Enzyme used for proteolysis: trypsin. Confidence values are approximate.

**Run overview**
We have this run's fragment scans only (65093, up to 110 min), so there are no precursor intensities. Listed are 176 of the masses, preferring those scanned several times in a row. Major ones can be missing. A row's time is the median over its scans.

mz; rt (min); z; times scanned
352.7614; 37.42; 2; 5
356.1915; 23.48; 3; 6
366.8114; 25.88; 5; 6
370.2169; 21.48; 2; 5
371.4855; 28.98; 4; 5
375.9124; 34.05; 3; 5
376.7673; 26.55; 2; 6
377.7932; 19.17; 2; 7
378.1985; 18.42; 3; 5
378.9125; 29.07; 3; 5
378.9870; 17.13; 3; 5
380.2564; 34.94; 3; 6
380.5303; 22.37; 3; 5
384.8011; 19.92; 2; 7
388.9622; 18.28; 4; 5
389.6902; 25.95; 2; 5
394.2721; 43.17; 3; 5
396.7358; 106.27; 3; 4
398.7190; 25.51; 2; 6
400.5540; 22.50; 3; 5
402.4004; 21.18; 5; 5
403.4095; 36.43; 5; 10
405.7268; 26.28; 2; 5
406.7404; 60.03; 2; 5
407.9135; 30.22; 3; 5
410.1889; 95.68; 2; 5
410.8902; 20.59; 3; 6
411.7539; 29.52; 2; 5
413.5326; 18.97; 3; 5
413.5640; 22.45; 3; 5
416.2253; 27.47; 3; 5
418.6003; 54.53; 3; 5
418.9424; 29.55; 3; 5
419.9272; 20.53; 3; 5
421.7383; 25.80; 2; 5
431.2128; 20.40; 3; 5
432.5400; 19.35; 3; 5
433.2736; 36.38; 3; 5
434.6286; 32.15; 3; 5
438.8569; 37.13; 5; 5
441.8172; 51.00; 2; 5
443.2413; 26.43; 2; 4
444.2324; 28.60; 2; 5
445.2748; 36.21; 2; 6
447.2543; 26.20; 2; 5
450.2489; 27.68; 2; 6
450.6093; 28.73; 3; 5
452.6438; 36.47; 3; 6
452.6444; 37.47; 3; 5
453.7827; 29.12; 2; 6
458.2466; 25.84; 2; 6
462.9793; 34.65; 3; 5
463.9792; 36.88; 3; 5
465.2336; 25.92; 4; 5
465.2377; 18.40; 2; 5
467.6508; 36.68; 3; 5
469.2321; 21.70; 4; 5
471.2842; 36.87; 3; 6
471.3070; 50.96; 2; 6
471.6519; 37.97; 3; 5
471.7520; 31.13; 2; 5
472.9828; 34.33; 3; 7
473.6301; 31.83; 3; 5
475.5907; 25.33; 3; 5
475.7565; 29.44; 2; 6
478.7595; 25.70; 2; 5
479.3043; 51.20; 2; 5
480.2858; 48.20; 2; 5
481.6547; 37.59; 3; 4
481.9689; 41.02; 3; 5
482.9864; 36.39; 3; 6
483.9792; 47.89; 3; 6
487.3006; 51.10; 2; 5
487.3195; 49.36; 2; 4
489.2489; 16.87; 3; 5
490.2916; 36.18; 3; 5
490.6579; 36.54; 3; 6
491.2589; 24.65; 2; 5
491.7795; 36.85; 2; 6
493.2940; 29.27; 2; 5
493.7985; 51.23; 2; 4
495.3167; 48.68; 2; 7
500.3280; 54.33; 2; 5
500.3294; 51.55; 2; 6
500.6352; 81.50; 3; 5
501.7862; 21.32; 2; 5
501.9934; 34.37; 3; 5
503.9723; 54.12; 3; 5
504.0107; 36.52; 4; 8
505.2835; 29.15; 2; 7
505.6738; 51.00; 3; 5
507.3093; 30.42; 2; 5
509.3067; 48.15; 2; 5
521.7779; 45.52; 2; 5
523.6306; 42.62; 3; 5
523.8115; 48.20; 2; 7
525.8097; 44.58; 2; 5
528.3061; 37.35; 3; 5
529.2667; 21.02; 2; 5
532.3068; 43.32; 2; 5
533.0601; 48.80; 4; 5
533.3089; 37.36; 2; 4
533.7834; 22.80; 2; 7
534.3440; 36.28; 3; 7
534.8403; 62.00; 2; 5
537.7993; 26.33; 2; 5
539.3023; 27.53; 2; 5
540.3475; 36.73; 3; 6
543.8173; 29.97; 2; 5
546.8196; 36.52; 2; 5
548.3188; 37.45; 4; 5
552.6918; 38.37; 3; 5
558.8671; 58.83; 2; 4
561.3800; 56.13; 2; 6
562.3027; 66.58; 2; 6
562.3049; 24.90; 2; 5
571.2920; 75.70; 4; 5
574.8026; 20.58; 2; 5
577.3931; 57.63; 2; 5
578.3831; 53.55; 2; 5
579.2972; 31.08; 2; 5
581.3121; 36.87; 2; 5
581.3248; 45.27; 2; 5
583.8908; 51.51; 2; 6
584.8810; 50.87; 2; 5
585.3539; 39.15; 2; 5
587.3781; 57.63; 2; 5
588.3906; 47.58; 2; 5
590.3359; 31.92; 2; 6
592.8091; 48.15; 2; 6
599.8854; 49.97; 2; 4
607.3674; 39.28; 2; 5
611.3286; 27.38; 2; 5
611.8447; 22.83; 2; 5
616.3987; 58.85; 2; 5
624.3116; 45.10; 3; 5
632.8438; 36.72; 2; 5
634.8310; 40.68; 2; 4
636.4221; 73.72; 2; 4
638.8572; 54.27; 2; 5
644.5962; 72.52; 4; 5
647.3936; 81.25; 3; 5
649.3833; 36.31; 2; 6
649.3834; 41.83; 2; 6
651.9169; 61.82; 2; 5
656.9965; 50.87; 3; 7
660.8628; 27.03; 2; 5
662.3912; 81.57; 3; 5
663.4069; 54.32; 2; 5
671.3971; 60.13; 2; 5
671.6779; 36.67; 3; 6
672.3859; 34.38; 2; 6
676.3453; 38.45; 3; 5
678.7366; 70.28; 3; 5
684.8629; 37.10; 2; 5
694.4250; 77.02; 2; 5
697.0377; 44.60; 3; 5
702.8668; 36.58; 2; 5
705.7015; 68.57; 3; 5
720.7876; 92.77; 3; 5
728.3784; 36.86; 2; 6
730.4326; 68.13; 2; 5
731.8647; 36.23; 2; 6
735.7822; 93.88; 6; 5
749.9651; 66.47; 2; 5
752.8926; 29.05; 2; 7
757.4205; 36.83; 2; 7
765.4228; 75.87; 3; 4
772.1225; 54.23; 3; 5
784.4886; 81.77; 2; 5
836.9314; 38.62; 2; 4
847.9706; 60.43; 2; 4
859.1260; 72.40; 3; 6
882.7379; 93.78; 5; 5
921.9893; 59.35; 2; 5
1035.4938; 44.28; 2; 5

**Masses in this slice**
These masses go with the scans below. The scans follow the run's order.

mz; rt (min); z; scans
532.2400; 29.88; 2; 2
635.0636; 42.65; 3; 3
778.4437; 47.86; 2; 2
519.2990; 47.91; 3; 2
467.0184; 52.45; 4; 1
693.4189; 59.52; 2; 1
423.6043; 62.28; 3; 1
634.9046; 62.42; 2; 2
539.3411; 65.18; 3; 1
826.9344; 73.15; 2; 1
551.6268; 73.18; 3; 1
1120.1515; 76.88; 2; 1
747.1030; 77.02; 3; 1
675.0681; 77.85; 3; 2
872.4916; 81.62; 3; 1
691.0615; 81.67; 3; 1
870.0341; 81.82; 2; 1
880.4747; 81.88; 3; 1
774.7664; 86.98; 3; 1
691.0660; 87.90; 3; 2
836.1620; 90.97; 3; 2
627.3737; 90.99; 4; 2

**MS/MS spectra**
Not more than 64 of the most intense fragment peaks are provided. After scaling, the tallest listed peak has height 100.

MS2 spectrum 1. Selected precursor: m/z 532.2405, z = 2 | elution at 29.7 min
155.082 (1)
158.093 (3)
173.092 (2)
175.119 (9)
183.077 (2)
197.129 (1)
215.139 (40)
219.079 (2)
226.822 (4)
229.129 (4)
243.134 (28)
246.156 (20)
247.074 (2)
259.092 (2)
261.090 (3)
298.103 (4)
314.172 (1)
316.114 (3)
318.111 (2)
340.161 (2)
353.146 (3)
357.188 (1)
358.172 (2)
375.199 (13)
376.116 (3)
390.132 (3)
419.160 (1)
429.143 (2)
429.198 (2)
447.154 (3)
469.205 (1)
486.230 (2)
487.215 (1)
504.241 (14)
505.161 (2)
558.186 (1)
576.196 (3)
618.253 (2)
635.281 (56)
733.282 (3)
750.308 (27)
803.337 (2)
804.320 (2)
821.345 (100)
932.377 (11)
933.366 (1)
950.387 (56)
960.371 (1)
Top candidate: IEADMEEAR
Confidence: almost certain, 99%
Could also be: none in contention
Peak annotations: 158.093 = y(1)-17, 175.119 = y(1), 215.139 = a(2), 219.079 = DM-28 internal, 229.129 = y(2)-17, 243.134 = b(2), 246.156 = y(2), 247.074 = DM internal, 259.092 = EE internal, 261.090 = ME internal, 298.103 = EAD-18 internal, 314.172 = b(3), 316.114 = EAD internal, 318.111 = ADM internal, 357.188 = y(3)-18, 358.172 = y(3)-17, 375.199 = y(3), 376.116 = DME internal, 390.132 = MEE internal, 429.198 = b(4), 447.154 = EADM internal, 486.230 = y(4)-18, 487.215 = y(4)-17, 504.241 = y(4), 505.161 = DMEE internal, 618.253 = y(5)-17, 635.281 = y(5), 733.282 = y(6)-17, 750.308 = y(6), 803.337 = y(7)-18, 804.320 = y(7)-17, 821.345 = y(7), 932.377 = y(8)-18, 933.366 = y(8)-17, 950.387 = y(8)

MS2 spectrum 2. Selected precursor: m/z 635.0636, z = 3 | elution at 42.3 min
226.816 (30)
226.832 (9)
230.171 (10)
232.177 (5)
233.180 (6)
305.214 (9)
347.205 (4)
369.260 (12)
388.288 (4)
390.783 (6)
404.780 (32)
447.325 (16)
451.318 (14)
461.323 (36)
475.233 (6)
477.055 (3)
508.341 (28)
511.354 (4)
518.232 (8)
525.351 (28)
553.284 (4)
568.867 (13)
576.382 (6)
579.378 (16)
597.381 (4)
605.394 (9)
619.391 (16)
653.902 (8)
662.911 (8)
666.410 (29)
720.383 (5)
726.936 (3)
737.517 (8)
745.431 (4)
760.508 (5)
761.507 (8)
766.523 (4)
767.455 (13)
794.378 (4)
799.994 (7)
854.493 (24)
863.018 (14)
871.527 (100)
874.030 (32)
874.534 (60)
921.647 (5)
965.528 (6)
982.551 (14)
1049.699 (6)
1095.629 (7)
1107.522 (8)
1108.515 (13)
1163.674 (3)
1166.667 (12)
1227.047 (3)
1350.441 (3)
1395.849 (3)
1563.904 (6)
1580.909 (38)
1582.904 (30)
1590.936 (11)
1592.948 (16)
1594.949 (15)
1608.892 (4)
Top candidate: (+304.21)-K(+304.21)AIQSTSAGK(+304.21)
Confidence: almost certain, 99%
Could also be: none in contention
Peak annotations: 305.214 = whole tag, 369.260 = b(1)(2+), 404.780 = b(2)(2+), 451.318 = y(1), 461.323 = b(3)(2+), 508.341 = y(2), 525.351 = b(4)(2+), 568.867 = b(5)(2+), 579.378 = y(3), 619.391 = b(6)(2+), 653.902 = b(7)-18(2+), 662.911 = b(7)(2+), 666.410 = y(4), 726.936 = b(9)(2+), 737.517 = b(1), 767.455 = y(5), 854.493 = y(6), 921.647 = b(3), 965.528 = y(7)-17, 982.551 = y(7), 1049.699 = b(4), 1095.629 = y(8), 1166.667 = y(9), 1395.849 = b(8)

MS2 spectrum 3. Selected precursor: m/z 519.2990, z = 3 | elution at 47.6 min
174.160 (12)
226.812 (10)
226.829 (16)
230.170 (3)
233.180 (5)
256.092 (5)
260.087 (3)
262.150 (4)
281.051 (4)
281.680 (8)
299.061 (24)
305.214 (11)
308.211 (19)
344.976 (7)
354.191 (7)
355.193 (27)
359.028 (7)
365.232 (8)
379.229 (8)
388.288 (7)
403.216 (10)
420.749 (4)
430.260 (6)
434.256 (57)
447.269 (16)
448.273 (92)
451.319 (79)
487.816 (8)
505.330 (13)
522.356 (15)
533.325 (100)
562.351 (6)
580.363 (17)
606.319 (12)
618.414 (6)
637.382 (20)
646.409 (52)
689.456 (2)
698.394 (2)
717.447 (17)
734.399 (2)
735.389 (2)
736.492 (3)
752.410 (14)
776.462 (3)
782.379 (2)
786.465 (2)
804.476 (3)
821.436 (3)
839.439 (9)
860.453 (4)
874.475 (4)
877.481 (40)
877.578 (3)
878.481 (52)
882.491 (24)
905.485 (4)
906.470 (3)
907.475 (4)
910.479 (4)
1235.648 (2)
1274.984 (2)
Top candidate: (+304.21)-EVIASN(+0.98)GEK(+304.21)
Confidence: almost certain, 99%
Could also be: none in contention
Peak annotations: 260.087 = SN(+0.98)G internal, 281.680 = y(2)-18(2+), 305.214 = whole tag, 434.256 = b(1), 451.319 = y(1), 505.330 = a(2), 533.325 = b(2), 562.351 = y(2)-18, 580.363 = y(2), 618.414 = a(3), 637.382 = y(3), 646.409 = b(3), 689.456 = a(4), 717.447 = b(4), 734.399 = y(4)-18, 735.389 = y(4)-17, 752.410 = y(4), 786.465 = b(5)-18, 804.476 = b(5), 821.436 = y(5)-18, 839.439 = y(5), 910.479 = y(6)

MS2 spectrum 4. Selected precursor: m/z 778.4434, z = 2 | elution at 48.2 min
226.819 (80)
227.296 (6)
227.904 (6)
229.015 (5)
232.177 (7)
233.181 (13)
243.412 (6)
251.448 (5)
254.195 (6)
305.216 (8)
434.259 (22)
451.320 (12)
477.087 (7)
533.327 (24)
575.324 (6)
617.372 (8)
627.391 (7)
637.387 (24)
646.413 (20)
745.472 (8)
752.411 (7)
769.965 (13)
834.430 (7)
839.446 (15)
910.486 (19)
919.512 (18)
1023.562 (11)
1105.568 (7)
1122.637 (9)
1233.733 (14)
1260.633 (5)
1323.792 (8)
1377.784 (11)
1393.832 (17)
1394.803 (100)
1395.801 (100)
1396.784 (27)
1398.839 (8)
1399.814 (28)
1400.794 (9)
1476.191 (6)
The same neutral mass as scan 3, in a different charge state. Recurring here: scan 3's b(1), b(2), b(3), y(1), y(3), y(4), y(5) and y(6).
Top candidate: (+304.21)-EVIASN(+0.98)GEK(+304.21)
Confidence: almost certain, 99%
Could also be: none in contention
Peak annotations: 305.216 = whole tag, 434.259 = b(1), 451.320 = y(1), 533.327 = b(2), 637.387 = y(3), 646.413 = b(3), 752.411 = y(4), 839.446 = y(5), 910.486 = y(6), 919.512 = b(6), 1023.562 = y(7), 1105.568 = b(8), 1122.637 = y(8)

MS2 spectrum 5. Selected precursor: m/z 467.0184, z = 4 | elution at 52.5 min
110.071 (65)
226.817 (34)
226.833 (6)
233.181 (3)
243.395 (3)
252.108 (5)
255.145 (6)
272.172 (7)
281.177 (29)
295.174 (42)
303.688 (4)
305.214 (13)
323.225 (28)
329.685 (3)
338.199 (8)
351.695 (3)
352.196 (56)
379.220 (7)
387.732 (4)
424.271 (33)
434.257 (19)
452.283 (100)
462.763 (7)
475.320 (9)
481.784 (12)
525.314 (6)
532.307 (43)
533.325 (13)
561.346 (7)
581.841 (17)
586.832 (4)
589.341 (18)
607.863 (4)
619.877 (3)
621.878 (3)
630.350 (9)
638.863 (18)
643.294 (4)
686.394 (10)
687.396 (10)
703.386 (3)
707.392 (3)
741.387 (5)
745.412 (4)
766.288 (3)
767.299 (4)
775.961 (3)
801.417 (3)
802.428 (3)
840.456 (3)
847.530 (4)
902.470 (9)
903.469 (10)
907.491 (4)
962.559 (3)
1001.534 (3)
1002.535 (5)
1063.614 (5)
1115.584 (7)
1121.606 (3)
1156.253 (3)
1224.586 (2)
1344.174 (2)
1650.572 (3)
Top candidate: no confident match

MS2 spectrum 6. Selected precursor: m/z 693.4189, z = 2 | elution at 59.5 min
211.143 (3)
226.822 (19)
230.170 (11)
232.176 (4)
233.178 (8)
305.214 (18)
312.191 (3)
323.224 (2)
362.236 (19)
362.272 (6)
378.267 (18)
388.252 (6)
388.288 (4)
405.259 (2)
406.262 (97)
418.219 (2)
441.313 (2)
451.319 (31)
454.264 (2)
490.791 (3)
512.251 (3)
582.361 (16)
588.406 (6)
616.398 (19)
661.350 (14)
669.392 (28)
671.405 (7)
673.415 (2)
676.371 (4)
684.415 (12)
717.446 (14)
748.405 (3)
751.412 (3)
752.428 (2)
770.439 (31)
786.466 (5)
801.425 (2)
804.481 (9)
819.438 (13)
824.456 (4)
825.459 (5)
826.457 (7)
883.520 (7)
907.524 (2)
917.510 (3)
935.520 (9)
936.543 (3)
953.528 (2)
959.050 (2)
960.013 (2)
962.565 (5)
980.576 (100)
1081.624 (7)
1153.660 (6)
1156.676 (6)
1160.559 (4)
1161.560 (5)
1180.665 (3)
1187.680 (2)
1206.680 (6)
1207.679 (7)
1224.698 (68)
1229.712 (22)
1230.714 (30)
Top candidate: (+304.21)-TPLTSMK(+304.21)
Confidence: almost certain, 99%
Could also be: none in contention
Peak annotations: 211.143 = PL internal, 305.214 = whole tag, 312.191 = PLT internal, 378.267 = a(1), 406.262 = b(1), 451.319 = y(1), 490.791 = y(6)(2+), 582.361 = y(2), 588.406 = a(3), 616.398 = b(3), 669.392 = y(3), 684.415 = precursor-18(2+), 717.446 = b(4), 752.428 = y(4)-18, 770.439 = y(4), 786.466 = b(5)-18, 804.481 = b(5), 883.520 = y(5), 907.524 = a(6), 917.510 = b(6)-18, 935.520 = b(6), 962.565 = y(6)-18, 980.576 = y(6)

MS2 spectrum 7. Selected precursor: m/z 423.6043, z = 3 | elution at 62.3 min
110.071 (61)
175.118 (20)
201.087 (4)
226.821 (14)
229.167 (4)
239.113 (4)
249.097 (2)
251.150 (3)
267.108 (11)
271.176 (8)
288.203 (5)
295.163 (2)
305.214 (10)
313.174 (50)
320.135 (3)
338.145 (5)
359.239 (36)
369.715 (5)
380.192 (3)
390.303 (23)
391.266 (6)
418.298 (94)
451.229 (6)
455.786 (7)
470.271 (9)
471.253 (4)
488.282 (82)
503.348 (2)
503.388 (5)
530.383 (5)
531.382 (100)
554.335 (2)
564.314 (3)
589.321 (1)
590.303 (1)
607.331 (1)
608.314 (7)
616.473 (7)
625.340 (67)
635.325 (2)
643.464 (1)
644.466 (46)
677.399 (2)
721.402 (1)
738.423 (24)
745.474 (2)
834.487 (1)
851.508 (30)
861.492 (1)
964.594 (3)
Top candidate: (+304.21)-ILLHEALR
Confidence: highly likely, 90%
Could also be: (+304.21)-LILHEAIR (less likely, 5%)
Peak annotations (best match): 110.071 = H immonium, 175.118 = y(1), 201.087 = EA internal, 239.113 = HE-28 internal, 249.097 = HE-18 internal, 251.150 = LH internal, 267.108 = HE internal, 271.176 = y(2)-17, 288.203 = y(2), 305.214 = whole tag, 313.174 = y(5)(2+), 320.135 = HEA-18 internal, 338.145 = HEA internal, 359.239 = y(3), 369.715 = y(6)(2+), 380.192 = LHE internal, 390.303 = a(1), 391.266 = b(4)(2+), 418.298 = b(1), 451.229 = LHEA internal, 455.786 = b(5)(2+), 470.271 = y(4)-18, 471.253 = y(4)-17, 488.282 = y(4), 503.388 = a(2), 531.382 = b(2), 607.331 = y(5)-18, 608.314 = y(5)-17, 616.473 = a(3), 625.340 = y(5), 644.466 = b(3), 721.402 = y(6)-17, 738.423 = y(6), 834.487 = y(7)-17, 851.508 = y(7)

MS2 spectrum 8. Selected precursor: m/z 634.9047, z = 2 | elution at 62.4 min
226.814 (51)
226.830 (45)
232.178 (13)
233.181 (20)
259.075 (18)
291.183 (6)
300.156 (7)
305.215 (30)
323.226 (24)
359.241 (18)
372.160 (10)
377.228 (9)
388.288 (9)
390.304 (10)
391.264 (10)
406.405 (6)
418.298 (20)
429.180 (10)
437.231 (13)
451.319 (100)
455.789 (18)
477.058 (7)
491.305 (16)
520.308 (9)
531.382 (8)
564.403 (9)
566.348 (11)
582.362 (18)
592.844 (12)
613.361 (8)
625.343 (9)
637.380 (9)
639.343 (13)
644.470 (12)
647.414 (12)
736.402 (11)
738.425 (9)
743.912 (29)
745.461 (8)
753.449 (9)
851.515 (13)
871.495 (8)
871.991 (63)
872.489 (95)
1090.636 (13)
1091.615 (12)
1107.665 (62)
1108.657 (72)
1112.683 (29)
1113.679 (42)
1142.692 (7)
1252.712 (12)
The same neutral mass as scan 7, at another charge and at about the same time. The peaks in common include scan 7's b(2), b(3), b(4)(2+), b(5)(2+), y(3), y(5), y(6) and y(7).
Top candidate: (+304.21)-ILLHEALR
Confidence: highly likely, 85%
Could also be: (+304.21)-LILHEAIR (less likely, 5%)
Peak annotations (best match): 305.215 = whole tag, 359.241 = y(3), 390.304 = a(1), 391.264 = b(4)(2+), 418.298 = b(1), 455.789 = b(5)(2+), 491.305 = b(6)(2+), 531.382 = b(2), 625.343 = y(5), 644.470 = b(3), 738.425 = y(6), 851.515 = y(7)

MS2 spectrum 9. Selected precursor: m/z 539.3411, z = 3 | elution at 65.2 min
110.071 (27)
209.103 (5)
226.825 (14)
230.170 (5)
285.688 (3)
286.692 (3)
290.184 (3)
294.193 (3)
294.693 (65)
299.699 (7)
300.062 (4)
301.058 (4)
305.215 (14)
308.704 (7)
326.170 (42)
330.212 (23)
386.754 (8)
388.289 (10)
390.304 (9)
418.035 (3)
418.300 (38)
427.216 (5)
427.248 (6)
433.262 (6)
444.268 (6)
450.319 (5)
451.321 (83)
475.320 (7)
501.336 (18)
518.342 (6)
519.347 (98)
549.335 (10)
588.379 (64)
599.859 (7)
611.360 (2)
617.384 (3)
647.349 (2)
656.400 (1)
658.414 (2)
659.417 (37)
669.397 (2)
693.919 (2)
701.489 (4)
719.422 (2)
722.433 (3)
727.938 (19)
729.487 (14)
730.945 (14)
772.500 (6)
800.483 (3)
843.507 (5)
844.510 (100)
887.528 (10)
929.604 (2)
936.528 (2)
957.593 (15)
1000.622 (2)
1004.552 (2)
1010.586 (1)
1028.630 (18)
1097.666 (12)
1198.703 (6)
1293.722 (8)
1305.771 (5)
Top candidate: (+304.21)-ITPIDIAHK(+304.21)
Confidence: almost certain, 99%
Could also be: none in contention
Peak annotations: 110.071 = H immonium, 209.103 = AH internal, 294.693 = y(2)(2+), 305.215 = whole tag, 326.170 = PID internal, 330.212 = y(3)(2+), 386.754 = y(4)(2+), 390.304 = a(1), 418.300 = b(1), 427.216 = TPID internal, 444.268 = y(5)(2+), 451.321 = y(1), 501.336 = b(2)-18, 519.347 = b(2), 549.335 = y(7)(2+), 588.379 = y(2), 599.859 = y(8)(2+), 647.349 = PIDIAH internal, 659.417 = y(3), 701.489 = a(4), 729.487 = b(4), 772.500 = y(4), 844.510 = b(5), 887.528 = y(5), 929.604 = a(6), 957.593 = b(6), 1028.630 = b(7), 1097.666 = y(7), 1198.703 = y(8)

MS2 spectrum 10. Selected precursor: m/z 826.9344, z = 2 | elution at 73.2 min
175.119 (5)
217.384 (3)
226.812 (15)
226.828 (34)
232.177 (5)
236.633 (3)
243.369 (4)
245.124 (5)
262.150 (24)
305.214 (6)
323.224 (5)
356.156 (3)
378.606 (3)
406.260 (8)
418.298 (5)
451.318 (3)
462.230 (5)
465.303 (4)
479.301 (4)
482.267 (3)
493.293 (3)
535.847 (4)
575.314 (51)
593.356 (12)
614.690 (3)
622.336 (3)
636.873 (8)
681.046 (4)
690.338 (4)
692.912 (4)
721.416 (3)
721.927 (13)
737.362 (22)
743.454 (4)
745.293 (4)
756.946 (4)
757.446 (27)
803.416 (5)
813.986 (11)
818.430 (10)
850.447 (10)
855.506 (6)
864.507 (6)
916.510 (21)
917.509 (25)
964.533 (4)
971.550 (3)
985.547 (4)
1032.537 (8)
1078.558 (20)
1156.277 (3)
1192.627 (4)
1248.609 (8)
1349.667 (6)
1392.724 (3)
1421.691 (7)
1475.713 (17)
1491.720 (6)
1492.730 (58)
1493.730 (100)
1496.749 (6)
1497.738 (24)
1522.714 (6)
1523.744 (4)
Top candidate: (+304.21)-TSEDLLDLAESR
Confidence: almost certain, 99%
Could also be: none in contention
Peak annotations: 175.119 = y(1), 245.124 = y(2)-17, 262.150 = y(2), 305.214 = whole tag, 406.260 = b(1), 462.230 = y(4), 465.303 = a(2), 493.293 = b(2), 575.314 = y(5), 622.336 = b(3), 690.338 = y(6), 737.362 = b(4), 803.416 = y(7), 850.447 = b(5), 916.510 = y(8), 1078.558 = b(7)

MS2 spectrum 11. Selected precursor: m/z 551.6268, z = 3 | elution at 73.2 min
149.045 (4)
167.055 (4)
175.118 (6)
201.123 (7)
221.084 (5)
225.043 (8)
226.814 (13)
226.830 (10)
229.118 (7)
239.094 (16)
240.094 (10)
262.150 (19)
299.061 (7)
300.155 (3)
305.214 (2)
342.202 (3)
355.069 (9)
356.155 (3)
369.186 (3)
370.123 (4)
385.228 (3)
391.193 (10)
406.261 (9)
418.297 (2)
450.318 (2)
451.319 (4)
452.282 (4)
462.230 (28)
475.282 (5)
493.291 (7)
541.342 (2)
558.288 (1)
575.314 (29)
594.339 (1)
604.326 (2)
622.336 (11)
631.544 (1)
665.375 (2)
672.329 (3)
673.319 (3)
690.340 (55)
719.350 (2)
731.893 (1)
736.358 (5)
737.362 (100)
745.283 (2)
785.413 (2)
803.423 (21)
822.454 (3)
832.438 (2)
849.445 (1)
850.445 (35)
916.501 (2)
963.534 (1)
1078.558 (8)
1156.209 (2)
The same neutral mass as scan 10, in a different charge state and at about the same time. Shared peaks include scan 10's b(7), y(1), y(2), y(4), y(5), y(6), y(7) and y(8).
Top candidate: (+304.21)-TSEDLLDLAESR
Confidence: almost certain, 99%
Could also be: none in contention
Peak annotations: 175.118 = y(1), 201.123 = DL-28 internal, 229.118 = DL internal, 262.150 = y(2), 300.155 = DLA internal, 305.214 = whole tag, 342.202 = DLL internal, 391.193 = y(3), 406.261 = b(1), 462.230 = y(4), 475.282 = b(2)-18, 493.291 = b(2), 558.288 = y(5)-17, 575.314 = y(5), 594.339 = a(3), 604.326 = b(3)-18, 622.336 = b(3), 672.329 = y(6)-18, 673.319 = y(6)-17, 690.340 = y(6), 719.350 = b(4)-18, 737.362 = b(4), 785.413 = y(7)-18, 803.423 = y(7), 822.454 = a(5), 832.438 = b(5)-18, 850.445 = b(5), 916.501 = y(8), 963.534 = b(6), 1078.558 = b(7)

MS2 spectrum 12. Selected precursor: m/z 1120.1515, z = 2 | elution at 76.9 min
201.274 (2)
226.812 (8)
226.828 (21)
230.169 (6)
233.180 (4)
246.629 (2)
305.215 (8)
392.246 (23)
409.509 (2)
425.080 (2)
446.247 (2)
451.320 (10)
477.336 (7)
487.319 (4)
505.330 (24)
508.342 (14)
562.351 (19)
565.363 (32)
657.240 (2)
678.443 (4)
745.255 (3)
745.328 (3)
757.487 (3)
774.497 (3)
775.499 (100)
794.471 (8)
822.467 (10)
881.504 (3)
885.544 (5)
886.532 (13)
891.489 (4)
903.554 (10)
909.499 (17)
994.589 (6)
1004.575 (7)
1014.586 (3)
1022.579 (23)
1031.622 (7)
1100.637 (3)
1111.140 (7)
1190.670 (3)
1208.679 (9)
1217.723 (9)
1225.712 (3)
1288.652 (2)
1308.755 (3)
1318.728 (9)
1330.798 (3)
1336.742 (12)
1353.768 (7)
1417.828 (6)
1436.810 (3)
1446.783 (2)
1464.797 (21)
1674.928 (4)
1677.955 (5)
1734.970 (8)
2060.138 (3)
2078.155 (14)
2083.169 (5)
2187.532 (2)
Top candidate: (+304.21)-SIGPYSLVSQQPLGGK(+304.21)
Confidence: almost certain, 99%
Could also be: none in contention
Peak annotations: 305.215 = whole tag, 392.246 = b(1), 451.320 = y(1), 477.336 = a(2), 487.319 = b(2)-18, 505.330 = b(2), 508.342 = y(2), 562.351 = b(3), 565.363 = y(3), 678.443 = y(4), 775.499 = y(5), 794.471 = a(5), 822.467 = b(5), 881.504 = a(6), 886.532 = y(6)-17, 891.489 = b(6)-18, 903.554 = y(6), 909.499 = b(6), 994.589 = a(7), 1004.575 = b(7)-18, 1014.586 = y(7)-17, 1022.579 = b(7), 1031.622 = y(7), 1100.637 = y(8)-18, 1111.140 = precursor-18(2+), 1190.670 = b(9)-18, 1208.679 = b(9), 1217.723 = y(9), 1308.755 = a(10), 1318.728 = b(10)-18, 1330.798 = y(10), 1336.742 = b(10), 1417.828 = y(11), 1436.810 = a(11), 1446.783 = b(11)-18, 1464.797 = b(11), 1674.928 = b(13), 1677.955 = y(13), 1734.970 = y(14)

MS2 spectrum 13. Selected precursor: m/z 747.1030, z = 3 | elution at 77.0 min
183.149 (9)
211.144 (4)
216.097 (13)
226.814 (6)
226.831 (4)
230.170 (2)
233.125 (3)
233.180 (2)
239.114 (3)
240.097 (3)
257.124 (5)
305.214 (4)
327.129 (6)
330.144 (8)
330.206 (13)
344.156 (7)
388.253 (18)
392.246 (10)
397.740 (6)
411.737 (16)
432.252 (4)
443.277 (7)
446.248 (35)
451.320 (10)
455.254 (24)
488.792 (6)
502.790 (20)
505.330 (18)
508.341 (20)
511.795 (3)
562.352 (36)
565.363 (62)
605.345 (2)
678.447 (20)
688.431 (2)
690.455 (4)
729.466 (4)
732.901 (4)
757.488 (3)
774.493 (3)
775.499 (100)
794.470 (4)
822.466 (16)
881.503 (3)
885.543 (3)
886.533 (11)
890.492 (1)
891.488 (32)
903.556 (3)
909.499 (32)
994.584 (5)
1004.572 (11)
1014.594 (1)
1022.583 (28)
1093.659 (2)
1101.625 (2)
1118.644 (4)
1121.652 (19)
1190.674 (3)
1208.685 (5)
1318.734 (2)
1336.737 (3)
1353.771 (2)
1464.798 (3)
The same neutral mass as scan 12, at another charge and at about the same time. Recurring here: that scan's b(10), b(11), y(1), y(2), y(3), y(4), y(5) and y(6).
Top candidate: (+304.21)-SIGPYSLVSQQPLGGK(+304.21)
Confidence: almost certain, 99%
Could also be: none in contention
Peak annotations: 183.149 = PL-28 internal, 211.144 = PL internal, 216.097 = SQ internal, 257.124 = QQ internal, 305.214 = whole tag, 344.156 = SQQ internal, 388.253 = y(5)(2+), 392.246 = b(1), 451.320 = y(1), 505.330 = b(2), 508.341 = y(2), 562.352 = b(3), 565.363 = y(3), 678.447 = y(4), 775.499 = y(5), 794.470 = a(5), 822.466 = b(5), 881.503 = a(6), 886.533 = y(6)-17, 891.488 = b(6)-18, 903.556 = y(6), 909.499 = b(6), 994.584 = a(7), 1004.572 = b(7)-18, 1014.594 = y(7)-17, 1022.583 = b(7), 1093.659 = a(8), 1101.625 = y(8)-17, 1118.644 = y(8), 1121.652 = b(8), 1190.674 = b(9)-18, 1208.685 = b(9), 1318.734 = b(10)-18, 1336.737 = b(10), 1464.798 = b(11)

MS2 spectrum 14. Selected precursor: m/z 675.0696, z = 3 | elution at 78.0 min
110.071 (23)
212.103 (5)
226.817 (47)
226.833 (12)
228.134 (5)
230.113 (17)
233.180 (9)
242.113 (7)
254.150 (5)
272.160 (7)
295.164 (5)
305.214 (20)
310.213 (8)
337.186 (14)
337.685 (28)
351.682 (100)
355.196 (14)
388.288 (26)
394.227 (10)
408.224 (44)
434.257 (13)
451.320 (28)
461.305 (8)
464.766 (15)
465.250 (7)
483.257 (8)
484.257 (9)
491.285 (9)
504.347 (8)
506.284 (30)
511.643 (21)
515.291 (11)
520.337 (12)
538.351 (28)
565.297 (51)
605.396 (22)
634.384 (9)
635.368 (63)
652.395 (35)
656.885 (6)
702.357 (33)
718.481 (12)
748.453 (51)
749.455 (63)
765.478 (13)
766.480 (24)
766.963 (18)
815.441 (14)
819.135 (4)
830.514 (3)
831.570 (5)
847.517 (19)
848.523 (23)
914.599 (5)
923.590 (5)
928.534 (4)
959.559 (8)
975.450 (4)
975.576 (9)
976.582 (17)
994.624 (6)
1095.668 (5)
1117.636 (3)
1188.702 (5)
Top candidate: (+304.21)-EMHLLTAK(+304.21)PVLY
Confidence: almost certain, 99%
Could also be: none in contention
Peak annotations: 110.071 = H immonium, 295.164 = y(2), 305.214 = whole tag, 310.213 = PVL internal, 351.682 = b(3)(2+), 408.224 = b(4)(2+), 434.257 = b(1), 464.766 = b(5)(2+), 491.285 = y(4), 506.284 = b(6)-18(2+), 515.291 = b(6)(2+), 565.297 = b(2), 605.396 = TAK(+304.21) internal, 702.357 = b(3), 718.481 = LTAK(+304.21) internal, 766.963 = b(8)(2+), 815.441 = b(4), 923.590 = y(5), 928.534 = b(5), 994.624 = y(6), 1095.668 = y(7)

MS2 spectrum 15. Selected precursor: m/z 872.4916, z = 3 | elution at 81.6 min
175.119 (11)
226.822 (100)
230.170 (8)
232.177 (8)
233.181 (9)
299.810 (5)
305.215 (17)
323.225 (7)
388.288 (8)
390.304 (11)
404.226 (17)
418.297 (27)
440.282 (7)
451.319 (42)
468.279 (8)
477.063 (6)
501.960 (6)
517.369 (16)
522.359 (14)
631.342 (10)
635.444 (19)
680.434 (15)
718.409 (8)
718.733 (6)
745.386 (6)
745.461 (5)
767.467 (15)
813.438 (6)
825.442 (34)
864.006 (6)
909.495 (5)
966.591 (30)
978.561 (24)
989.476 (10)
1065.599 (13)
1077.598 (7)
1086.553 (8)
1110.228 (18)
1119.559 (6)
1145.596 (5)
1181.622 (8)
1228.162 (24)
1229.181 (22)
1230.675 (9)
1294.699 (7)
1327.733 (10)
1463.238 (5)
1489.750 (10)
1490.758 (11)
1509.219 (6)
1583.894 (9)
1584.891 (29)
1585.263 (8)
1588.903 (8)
Top candidate: (+304.21)-YYWGDIK(+304.21)DPAYLAK(+304.21)
Confidence: almost certain, 99%
Could also be: none in contention
Peak annotations: 305.215 = whole tag, 440.282 = a(1), 451.319 = y(1), 468.279 = b(1), 522.359 = y(2), 631.342 = b(2), 635.444 = y(3), 825.442 = b(8)(2+), 909.495 = b(10)(2+), 966.591 = y(6), 989.476 = b(5), 1065.599 = y(13)-18(2+)

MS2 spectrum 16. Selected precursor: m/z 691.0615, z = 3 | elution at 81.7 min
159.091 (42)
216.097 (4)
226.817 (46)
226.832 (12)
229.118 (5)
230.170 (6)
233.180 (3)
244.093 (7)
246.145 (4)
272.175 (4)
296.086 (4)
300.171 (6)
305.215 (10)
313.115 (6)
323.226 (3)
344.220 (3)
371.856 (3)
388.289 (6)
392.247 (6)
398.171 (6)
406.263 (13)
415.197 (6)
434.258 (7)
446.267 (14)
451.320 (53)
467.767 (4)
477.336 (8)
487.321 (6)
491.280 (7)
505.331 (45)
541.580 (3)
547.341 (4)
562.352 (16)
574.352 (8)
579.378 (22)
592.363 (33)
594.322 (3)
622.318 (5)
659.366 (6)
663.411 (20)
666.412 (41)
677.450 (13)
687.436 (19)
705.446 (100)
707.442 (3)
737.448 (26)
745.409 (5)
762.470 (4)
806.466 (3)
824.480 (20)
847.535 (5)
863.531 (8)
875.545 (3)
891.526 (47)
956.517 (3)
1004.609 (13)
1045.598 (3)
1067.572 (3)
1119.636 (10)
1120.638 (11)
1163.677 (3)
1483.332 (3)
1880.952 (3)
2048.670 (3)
Top candidate: (+304.21)-SISLWLDQSASQK(+304.21)
Confidence: almost certain, 99%
Could also be: none in contention
Peak annotations: 159.091 = W immonium, 216.097 = QS internal, 229.118 = LD internal, 244.093 = DQ internal, 272.175 = LW-28 internal, 300.171 = LW internal, 305.215 = whole tag, 392.247 = b(1), 415.197 = WLD internal, 451.320 = y(1), 467.767 = y(6)-18(2+), 477.336 = a(2), 487.321 = b(2)-18, 505.331 = b(2), 562.352 = y(2)-17, 574.352 = b(3)-18, 579.378 = y(2), 592.363 = b(3), 666.412 = y(3), 677.450 = a(4), 687.436 = b(4)-18, 705.446 = b(4), 737.448 = y(4), 806.466 = y(5)-18, 824.480 = y(5), 863.531 = a(5), 891.526 = b(5), 1004.609 = b(6), 1067.572 = y(7), 1119.636 = b(7), 1120.638 = b(7) 13C

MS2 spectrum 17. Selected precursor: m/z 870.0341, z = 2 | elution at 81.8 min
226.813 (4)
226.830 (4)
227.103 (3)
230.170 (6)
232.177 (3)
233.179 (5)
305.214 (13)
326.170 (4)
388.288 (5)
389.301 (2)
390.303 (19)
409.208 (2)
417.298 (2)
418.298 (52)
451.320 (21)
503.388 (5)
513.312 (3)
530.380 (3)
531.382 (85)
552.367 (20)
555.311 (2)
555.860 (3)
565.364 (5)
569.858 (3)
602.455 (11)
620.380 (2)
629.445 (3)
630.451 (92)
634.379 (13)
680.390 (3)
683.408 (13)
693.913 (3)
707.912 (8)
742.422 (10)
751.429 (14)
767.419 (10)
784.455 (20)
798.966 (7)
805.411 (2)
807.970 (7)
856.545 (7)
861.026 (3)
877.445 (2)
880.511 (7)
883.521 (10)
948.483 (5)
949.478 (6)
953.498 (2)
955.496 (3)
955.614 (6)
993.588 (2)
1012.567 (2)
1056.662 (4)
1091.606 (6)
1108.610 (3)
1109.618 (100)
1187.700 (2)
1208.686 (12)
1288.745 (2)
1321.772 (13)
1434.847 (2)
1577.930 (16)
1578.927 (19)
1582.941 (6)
Top candidate: (+304.21)-ILVPEVTMTK(+304.21)
Confidence: almost certain, 99%
Could also be: none in contention
Peak annotations: 227.103 = PE internal, 305.214 = whole tag, 326.170 = VPE internal, 390.303 = a(1), 418.298 = b(1), 451.320 = y(1), 503.388 = a(2), 531.382 = b(2), 552.367 = y(2), 555.311 = y(7)(2+), 602.455 = a(3), 630.451 = b(3), 683.408 = y(3), 784.455 = y(4), 856.545 = b(5), 861.026 = precursor-18(2+), 883.521 = y(5), 955.614 = b(6), 1012.567 = y(6), 1056.662 = b(7), 1091.606 = y(7)-18, 1109.618 = y(7), 1187.700 = b(8), 1208.686 = y(8), 1288.745 = b(9), 1321.772 = y(9)
Further peaks fit a co-eluting peptide: (+304.21)-K(+304.21)SNSLEFSLLLSDNK(+304.21), 3+, precursor 869.84. Ions: 565.364 = y(2), 680.390 = y(3), 767.419 = y(4), 880.511 = y(5), 993.588 = y(6)

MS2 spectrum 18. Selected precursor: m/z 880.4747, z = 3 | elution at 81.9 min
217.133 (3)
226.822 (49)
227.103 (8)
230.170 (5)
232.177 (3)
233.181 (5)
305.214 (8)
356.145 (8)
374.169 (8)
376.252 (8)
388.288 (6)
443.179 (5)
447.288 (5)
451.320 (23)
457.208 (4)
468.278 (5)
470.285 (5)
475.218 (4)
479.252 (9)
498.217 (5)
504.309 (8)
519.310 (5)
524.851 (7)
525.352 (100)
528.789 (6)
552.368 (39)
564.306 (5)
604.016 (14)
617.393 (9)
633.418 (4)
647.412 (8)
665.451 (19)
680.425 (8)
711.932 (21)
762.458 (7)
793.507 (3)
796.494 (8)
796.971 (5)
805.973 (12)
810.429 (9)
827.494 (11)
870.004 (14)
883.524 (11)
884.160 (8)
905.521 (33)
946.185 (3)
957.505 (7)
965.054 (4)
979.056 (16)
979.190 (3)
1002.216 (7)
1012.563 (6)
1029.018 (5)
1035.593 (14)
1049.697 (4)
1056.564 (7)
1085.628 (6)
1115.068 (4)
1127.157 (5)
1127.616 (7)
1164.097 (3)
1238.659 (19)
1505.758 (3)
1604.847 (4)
Top candidate: (+304.21)-VDYQFVAYSGAVHAFTQK(+304.21)
Confidence: highly likely, 90%
Could also be: none in contention
Peak annotations: 305.214 = whole tag, 451.320 = y(1), 519.310 = b(2), 680.425 = y(3), 810.429 = b(4), 827.494 = y(4), 957.505 = b(5), 1035.593 = y(6), 1056.564 = b(6), 1127.616 = b(7), 1505.758 = b(11), 1604.847 = b(12)

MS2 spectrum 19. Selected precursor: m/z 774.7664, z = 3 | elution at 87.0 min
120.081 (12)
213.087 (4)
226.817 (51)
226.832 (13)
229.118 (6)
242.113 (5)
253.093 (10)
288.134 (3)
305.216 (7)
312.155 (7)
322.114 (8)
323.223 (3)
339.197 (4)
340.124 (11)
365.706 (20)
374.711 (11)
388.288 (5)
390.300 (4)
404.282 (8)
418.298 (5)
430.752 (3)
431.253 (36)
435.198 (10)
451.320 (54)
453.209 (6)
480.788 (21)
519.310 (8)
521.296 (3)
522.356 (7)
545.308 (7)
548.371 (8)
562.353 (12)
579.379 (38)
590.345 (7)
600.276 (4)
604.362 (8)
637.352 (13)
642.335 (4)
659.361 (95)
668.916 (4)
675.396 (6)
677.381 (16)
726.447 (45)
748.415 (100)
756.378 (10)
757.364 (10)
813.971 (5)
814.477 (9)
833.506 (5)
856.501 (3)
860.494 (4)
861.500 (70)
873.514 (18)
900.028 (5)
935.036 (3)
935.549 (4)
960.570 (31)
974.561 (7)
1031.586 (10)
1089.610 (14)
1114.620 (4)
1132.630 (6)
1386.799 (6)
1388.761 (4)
Top candidate: (+304.21)-VDASAIVETTGTFFQK(+304.21)
Confidence: almost certain, 99%
Could also be: none in contention
Peak annotations: 120.081 = F immonium, 229.118 = VE internal, 305.216 = whole tag, 404.282 = b(1), 451.320 = y(1), 519.310 = b(2), 562.353 = a(3), 579.379 = y(2), 590.345 = b(3), 659.361 = b(4)-18, 677.381 = b(4), 726.447 = y(3), 748.415 = b(5), 833.506 = a(6), 861.500 = b(6), 873.514 = y(4), 960.570 = b(7), 974.561 = y(5), 1031.586 = y(6), 1089.610 = b(8), 1114.620 = y(7)-18, 1132.630 = y(7)

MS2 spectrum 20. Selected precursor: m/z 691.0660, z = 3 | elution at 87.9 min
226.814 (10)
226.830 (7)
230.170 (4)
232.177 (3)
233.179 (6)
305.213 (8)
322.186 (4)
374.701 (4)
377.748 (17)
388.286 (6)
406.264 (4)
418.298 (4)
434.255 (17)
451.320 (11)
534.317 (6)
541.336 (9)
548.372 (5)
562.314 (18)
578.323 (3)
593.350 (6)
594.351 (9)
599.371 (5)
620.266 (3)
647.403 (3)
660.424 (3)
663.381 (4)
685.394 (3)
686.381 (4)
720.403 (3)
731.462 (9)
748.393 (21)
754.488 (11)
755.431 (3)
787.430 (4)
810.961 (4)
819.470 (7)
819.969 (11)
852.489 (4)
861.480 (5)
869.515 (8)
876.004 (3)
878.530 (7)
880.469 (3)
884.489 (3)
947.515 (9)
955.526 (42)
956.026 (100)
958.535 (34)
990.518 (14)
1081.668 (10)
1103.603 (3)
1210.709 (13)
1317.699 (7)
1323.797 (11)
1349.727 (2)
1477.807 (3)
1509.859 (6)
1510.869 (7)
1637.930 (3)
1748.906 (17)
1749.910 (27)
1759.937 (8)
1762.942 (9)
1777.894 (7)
Top candidate: (+304.21)-EQWLELVDK(+304.21)FR
Confidence: almost certain, 99%
Could also be: none in contention
Peak annotations: 305.213 = whole tag, 322.186 = y(2), 377.748 = y(3)(2+), 406.264 = a(1), 434.255 = b(1), 534.317 = a(2), 541.336 = y(6)(2+), 562.314 = b(2), 647.403 = VDK(+304.21) internal, 685.394 = precursor-17(3+), 720.403 = a(3), 748.393 = b(3), 754.488 = y(3), 810.961 = y(10)-17(2+), 819.470 = y(10)(2+), 819.969 = y(10)(2+) 13C, 852.489 = y(4)-17, 861.480 = b(4), 869.515 = y(4), 990.518 = b(5), 1081.668 = y(6), 1103.603 = b(6), 1210.709 = y(7), 1317.699 = b(8), 1323.797 = y(8), 1509.859 = y(9), 1510.869 = y(9) 13C, 1637.930 = y(10)

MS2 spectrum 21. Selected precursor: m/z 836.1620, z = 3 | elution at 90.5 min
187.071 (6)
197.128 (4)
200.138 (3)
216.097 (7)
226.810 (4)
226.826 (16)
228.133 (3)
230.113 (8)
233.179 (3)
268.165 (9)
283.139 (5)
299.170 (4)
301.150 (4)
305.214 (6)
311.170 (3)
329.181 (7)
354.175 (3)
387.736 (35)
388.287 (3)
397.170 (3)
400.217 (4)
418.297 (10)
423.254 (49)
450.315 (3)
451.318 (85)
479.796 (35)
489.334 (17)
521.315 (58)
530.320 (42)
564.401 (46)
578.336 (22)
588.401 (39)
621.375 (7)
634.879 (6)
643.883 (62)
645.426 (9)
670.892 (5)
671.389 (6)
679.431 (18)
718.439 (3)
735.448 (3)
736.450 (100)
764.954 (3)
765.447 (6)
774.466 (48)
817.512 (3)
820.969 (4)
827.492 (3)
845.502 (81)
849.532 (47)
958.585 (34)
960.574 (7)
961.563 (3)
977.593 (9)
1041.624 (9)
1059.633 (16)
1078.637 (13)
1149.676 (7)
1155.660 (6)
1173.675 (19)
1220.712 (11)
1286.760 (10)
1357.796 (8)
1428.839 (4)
Top candidate: (+304.21)-LAVGEALTNIAATQIGDIK(+304.21)
Confidence: almost certain, 99%
Could also be: none in contention
Peak annotations: 187.071 = GE internal, 200.138 = NI-28 internal, 216.097 = TN internal, 228.133 = NI internal, 230.113 = TQ internal, 283.139 = ATQ-18 internal, 299.170 = NIA internal, 301.150 = ATQ internal, 305.214 = whole tag, 311.170 = LTN-18 internal, 329.181 = LTN internal, 400.217 = ALTN internal, 418.297 = b(1), 451.318 = y(1), 489.334 = b(2), 564.401 = y(2), 588.401 = b(3), 645.426 = b(4), 679.431 = y(3), 718.439 = y(4)-18, 736.450 = y(4), 774.466 = b(5), 817.512 = a(6), 827.492 = b(6)-18, 845.502 = b(6), 849.532 = y(5), 958.585 = b(7), 960.574 = y(6)-17, 977.593 = y(6), 1041.624 = b(8)-18, 1059.633 = b(8), 1078.637 = y(7), 1149.676 = y(8), 1155.660 = b(9)-18, 1173.675 = b(9), 1220.712 = y(9), 1286.760 = b(10), 1357.796 = b(11), 1428.839 = b(12)

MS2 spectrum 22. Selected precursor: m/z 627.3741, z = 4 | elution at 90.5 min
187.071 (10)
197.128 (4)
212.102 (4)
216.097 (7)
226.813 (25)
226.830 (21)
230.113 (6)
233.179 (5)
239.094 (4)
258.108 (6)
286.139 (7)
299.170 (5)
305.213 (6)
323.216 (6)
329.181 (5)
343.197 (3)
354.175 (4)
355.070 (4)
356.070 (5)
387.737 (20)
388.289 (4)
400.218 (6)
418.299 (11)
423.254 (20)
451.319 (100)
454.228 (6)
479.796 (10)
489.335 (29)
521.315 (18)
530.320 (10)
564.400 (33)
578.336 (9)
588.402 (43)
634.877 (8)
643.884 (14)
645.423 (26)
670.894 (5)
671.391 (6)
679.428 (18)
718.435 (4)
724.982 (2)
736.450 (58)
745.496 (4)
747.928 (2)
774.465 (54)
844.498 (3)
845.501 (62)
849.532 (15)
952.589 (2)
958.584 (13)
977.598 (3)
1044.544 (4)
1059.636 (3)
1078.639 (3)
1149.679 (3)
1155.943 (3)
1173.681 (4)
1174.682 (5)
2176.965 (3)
Same neutral mass as scan 21, at another charge and at about the same time. Shared peaks include that scan's y(1), y(2), y(3), y(4), y(5), y(6), y(7) and y(8).
Top candidate: (+304.21)-LAVGEALTNIAATQIGDIK(+304.21)
Confidence: almost certain, 99%
Could also be: none in contention
Peak annotations: 187.071 = GE internal, 212.102 = TQ-18 internal, 216.097 = TN internal, 230.113 = TQ internal, 258.108 = GEA internal, 286.139 = VGE internal, 299.170 = NIA internal, 305.213 = whole tag, 329.181 = LTN internal, 343.197 = TQI internal, 400.218 = ALTN internal, 418.299 = b(1), 451.319 = y(1), 489.335 = b(2), 564.400 = y(2), 588.402 = b(3), 645.423 = b(4), 679.428 = y(3), 718.435 = y(4)-18, 736.450 = y(4), 774.465 = b(5), 845.501 = b(6), 849.532 = y(5), 958.584 = b(7), 977.598 = y(6), 1059.636 = b(8), 1078.639 = y(7), 1149.679 = y(8), 1173.681 = b(9), 1174.682 = b(9) 13C

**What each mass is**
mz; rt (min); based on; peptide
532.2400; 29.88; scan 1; IEADMEEAR
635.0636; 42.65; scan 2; (+304.21)-K(+304.21)AIQSTSAGK(+304.21)
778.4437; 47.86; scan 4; (+304.21)-EVIASN(+0.98)GEK(+304.21)
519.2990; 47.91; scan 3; (+304.21)-EVIASN(+0.98)GEK(+304.21)
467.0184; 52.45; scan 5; not assigned
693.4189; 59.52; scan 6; (+304.21)-TPLTSMK(+304.21)
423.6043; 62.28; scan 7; (+304.21)-ILLHEALR
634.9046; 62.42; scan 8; (+304.21)-ILLHEALR
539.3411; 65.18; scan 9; (+304.21)-ITPIDIAHK(+304.21)
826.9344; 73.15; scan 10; (+304.21)-TSEDLLDLAESR
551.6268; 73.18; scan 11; (+304.21)-TSEDLLDLAESR
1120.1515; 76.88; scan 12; (+304.21)-SIGPYSLVSQQPLGGK(+304.21)
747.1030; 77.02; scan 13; (+304.21)-SIGPYSLVSQQPLGGK(+304.21)
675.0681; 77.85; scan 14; (+304.21)-EMHLLTAK(+304.21)PVLY
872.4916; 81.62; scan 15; (+304.21)-YYWGDIK(+304.21)DPAYLAK(+304.21)
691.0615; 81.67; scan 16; (+304.21)-SISLWLDQSASQK(+304.21)
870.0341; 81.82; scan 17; (+304.21)-ILVPEVTMTK(+304.21)
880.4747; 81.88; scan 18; (+304.21)-VDYQFVAYSGAVHAFTQK(+304.21)
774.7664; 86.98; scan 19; (+304.21)-VDASAIVETTGTFFQK(+304.21)
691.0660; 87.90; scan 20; (+304.21)-EQWLELVDK(+304.21)FR
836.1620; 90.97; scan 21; (+304.21)-LAVGEALTNIAATQIGDIK(+304.21)
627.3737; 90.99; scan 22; (+304.21)-LAVGEALTNIAATQIGDIK(+304.21)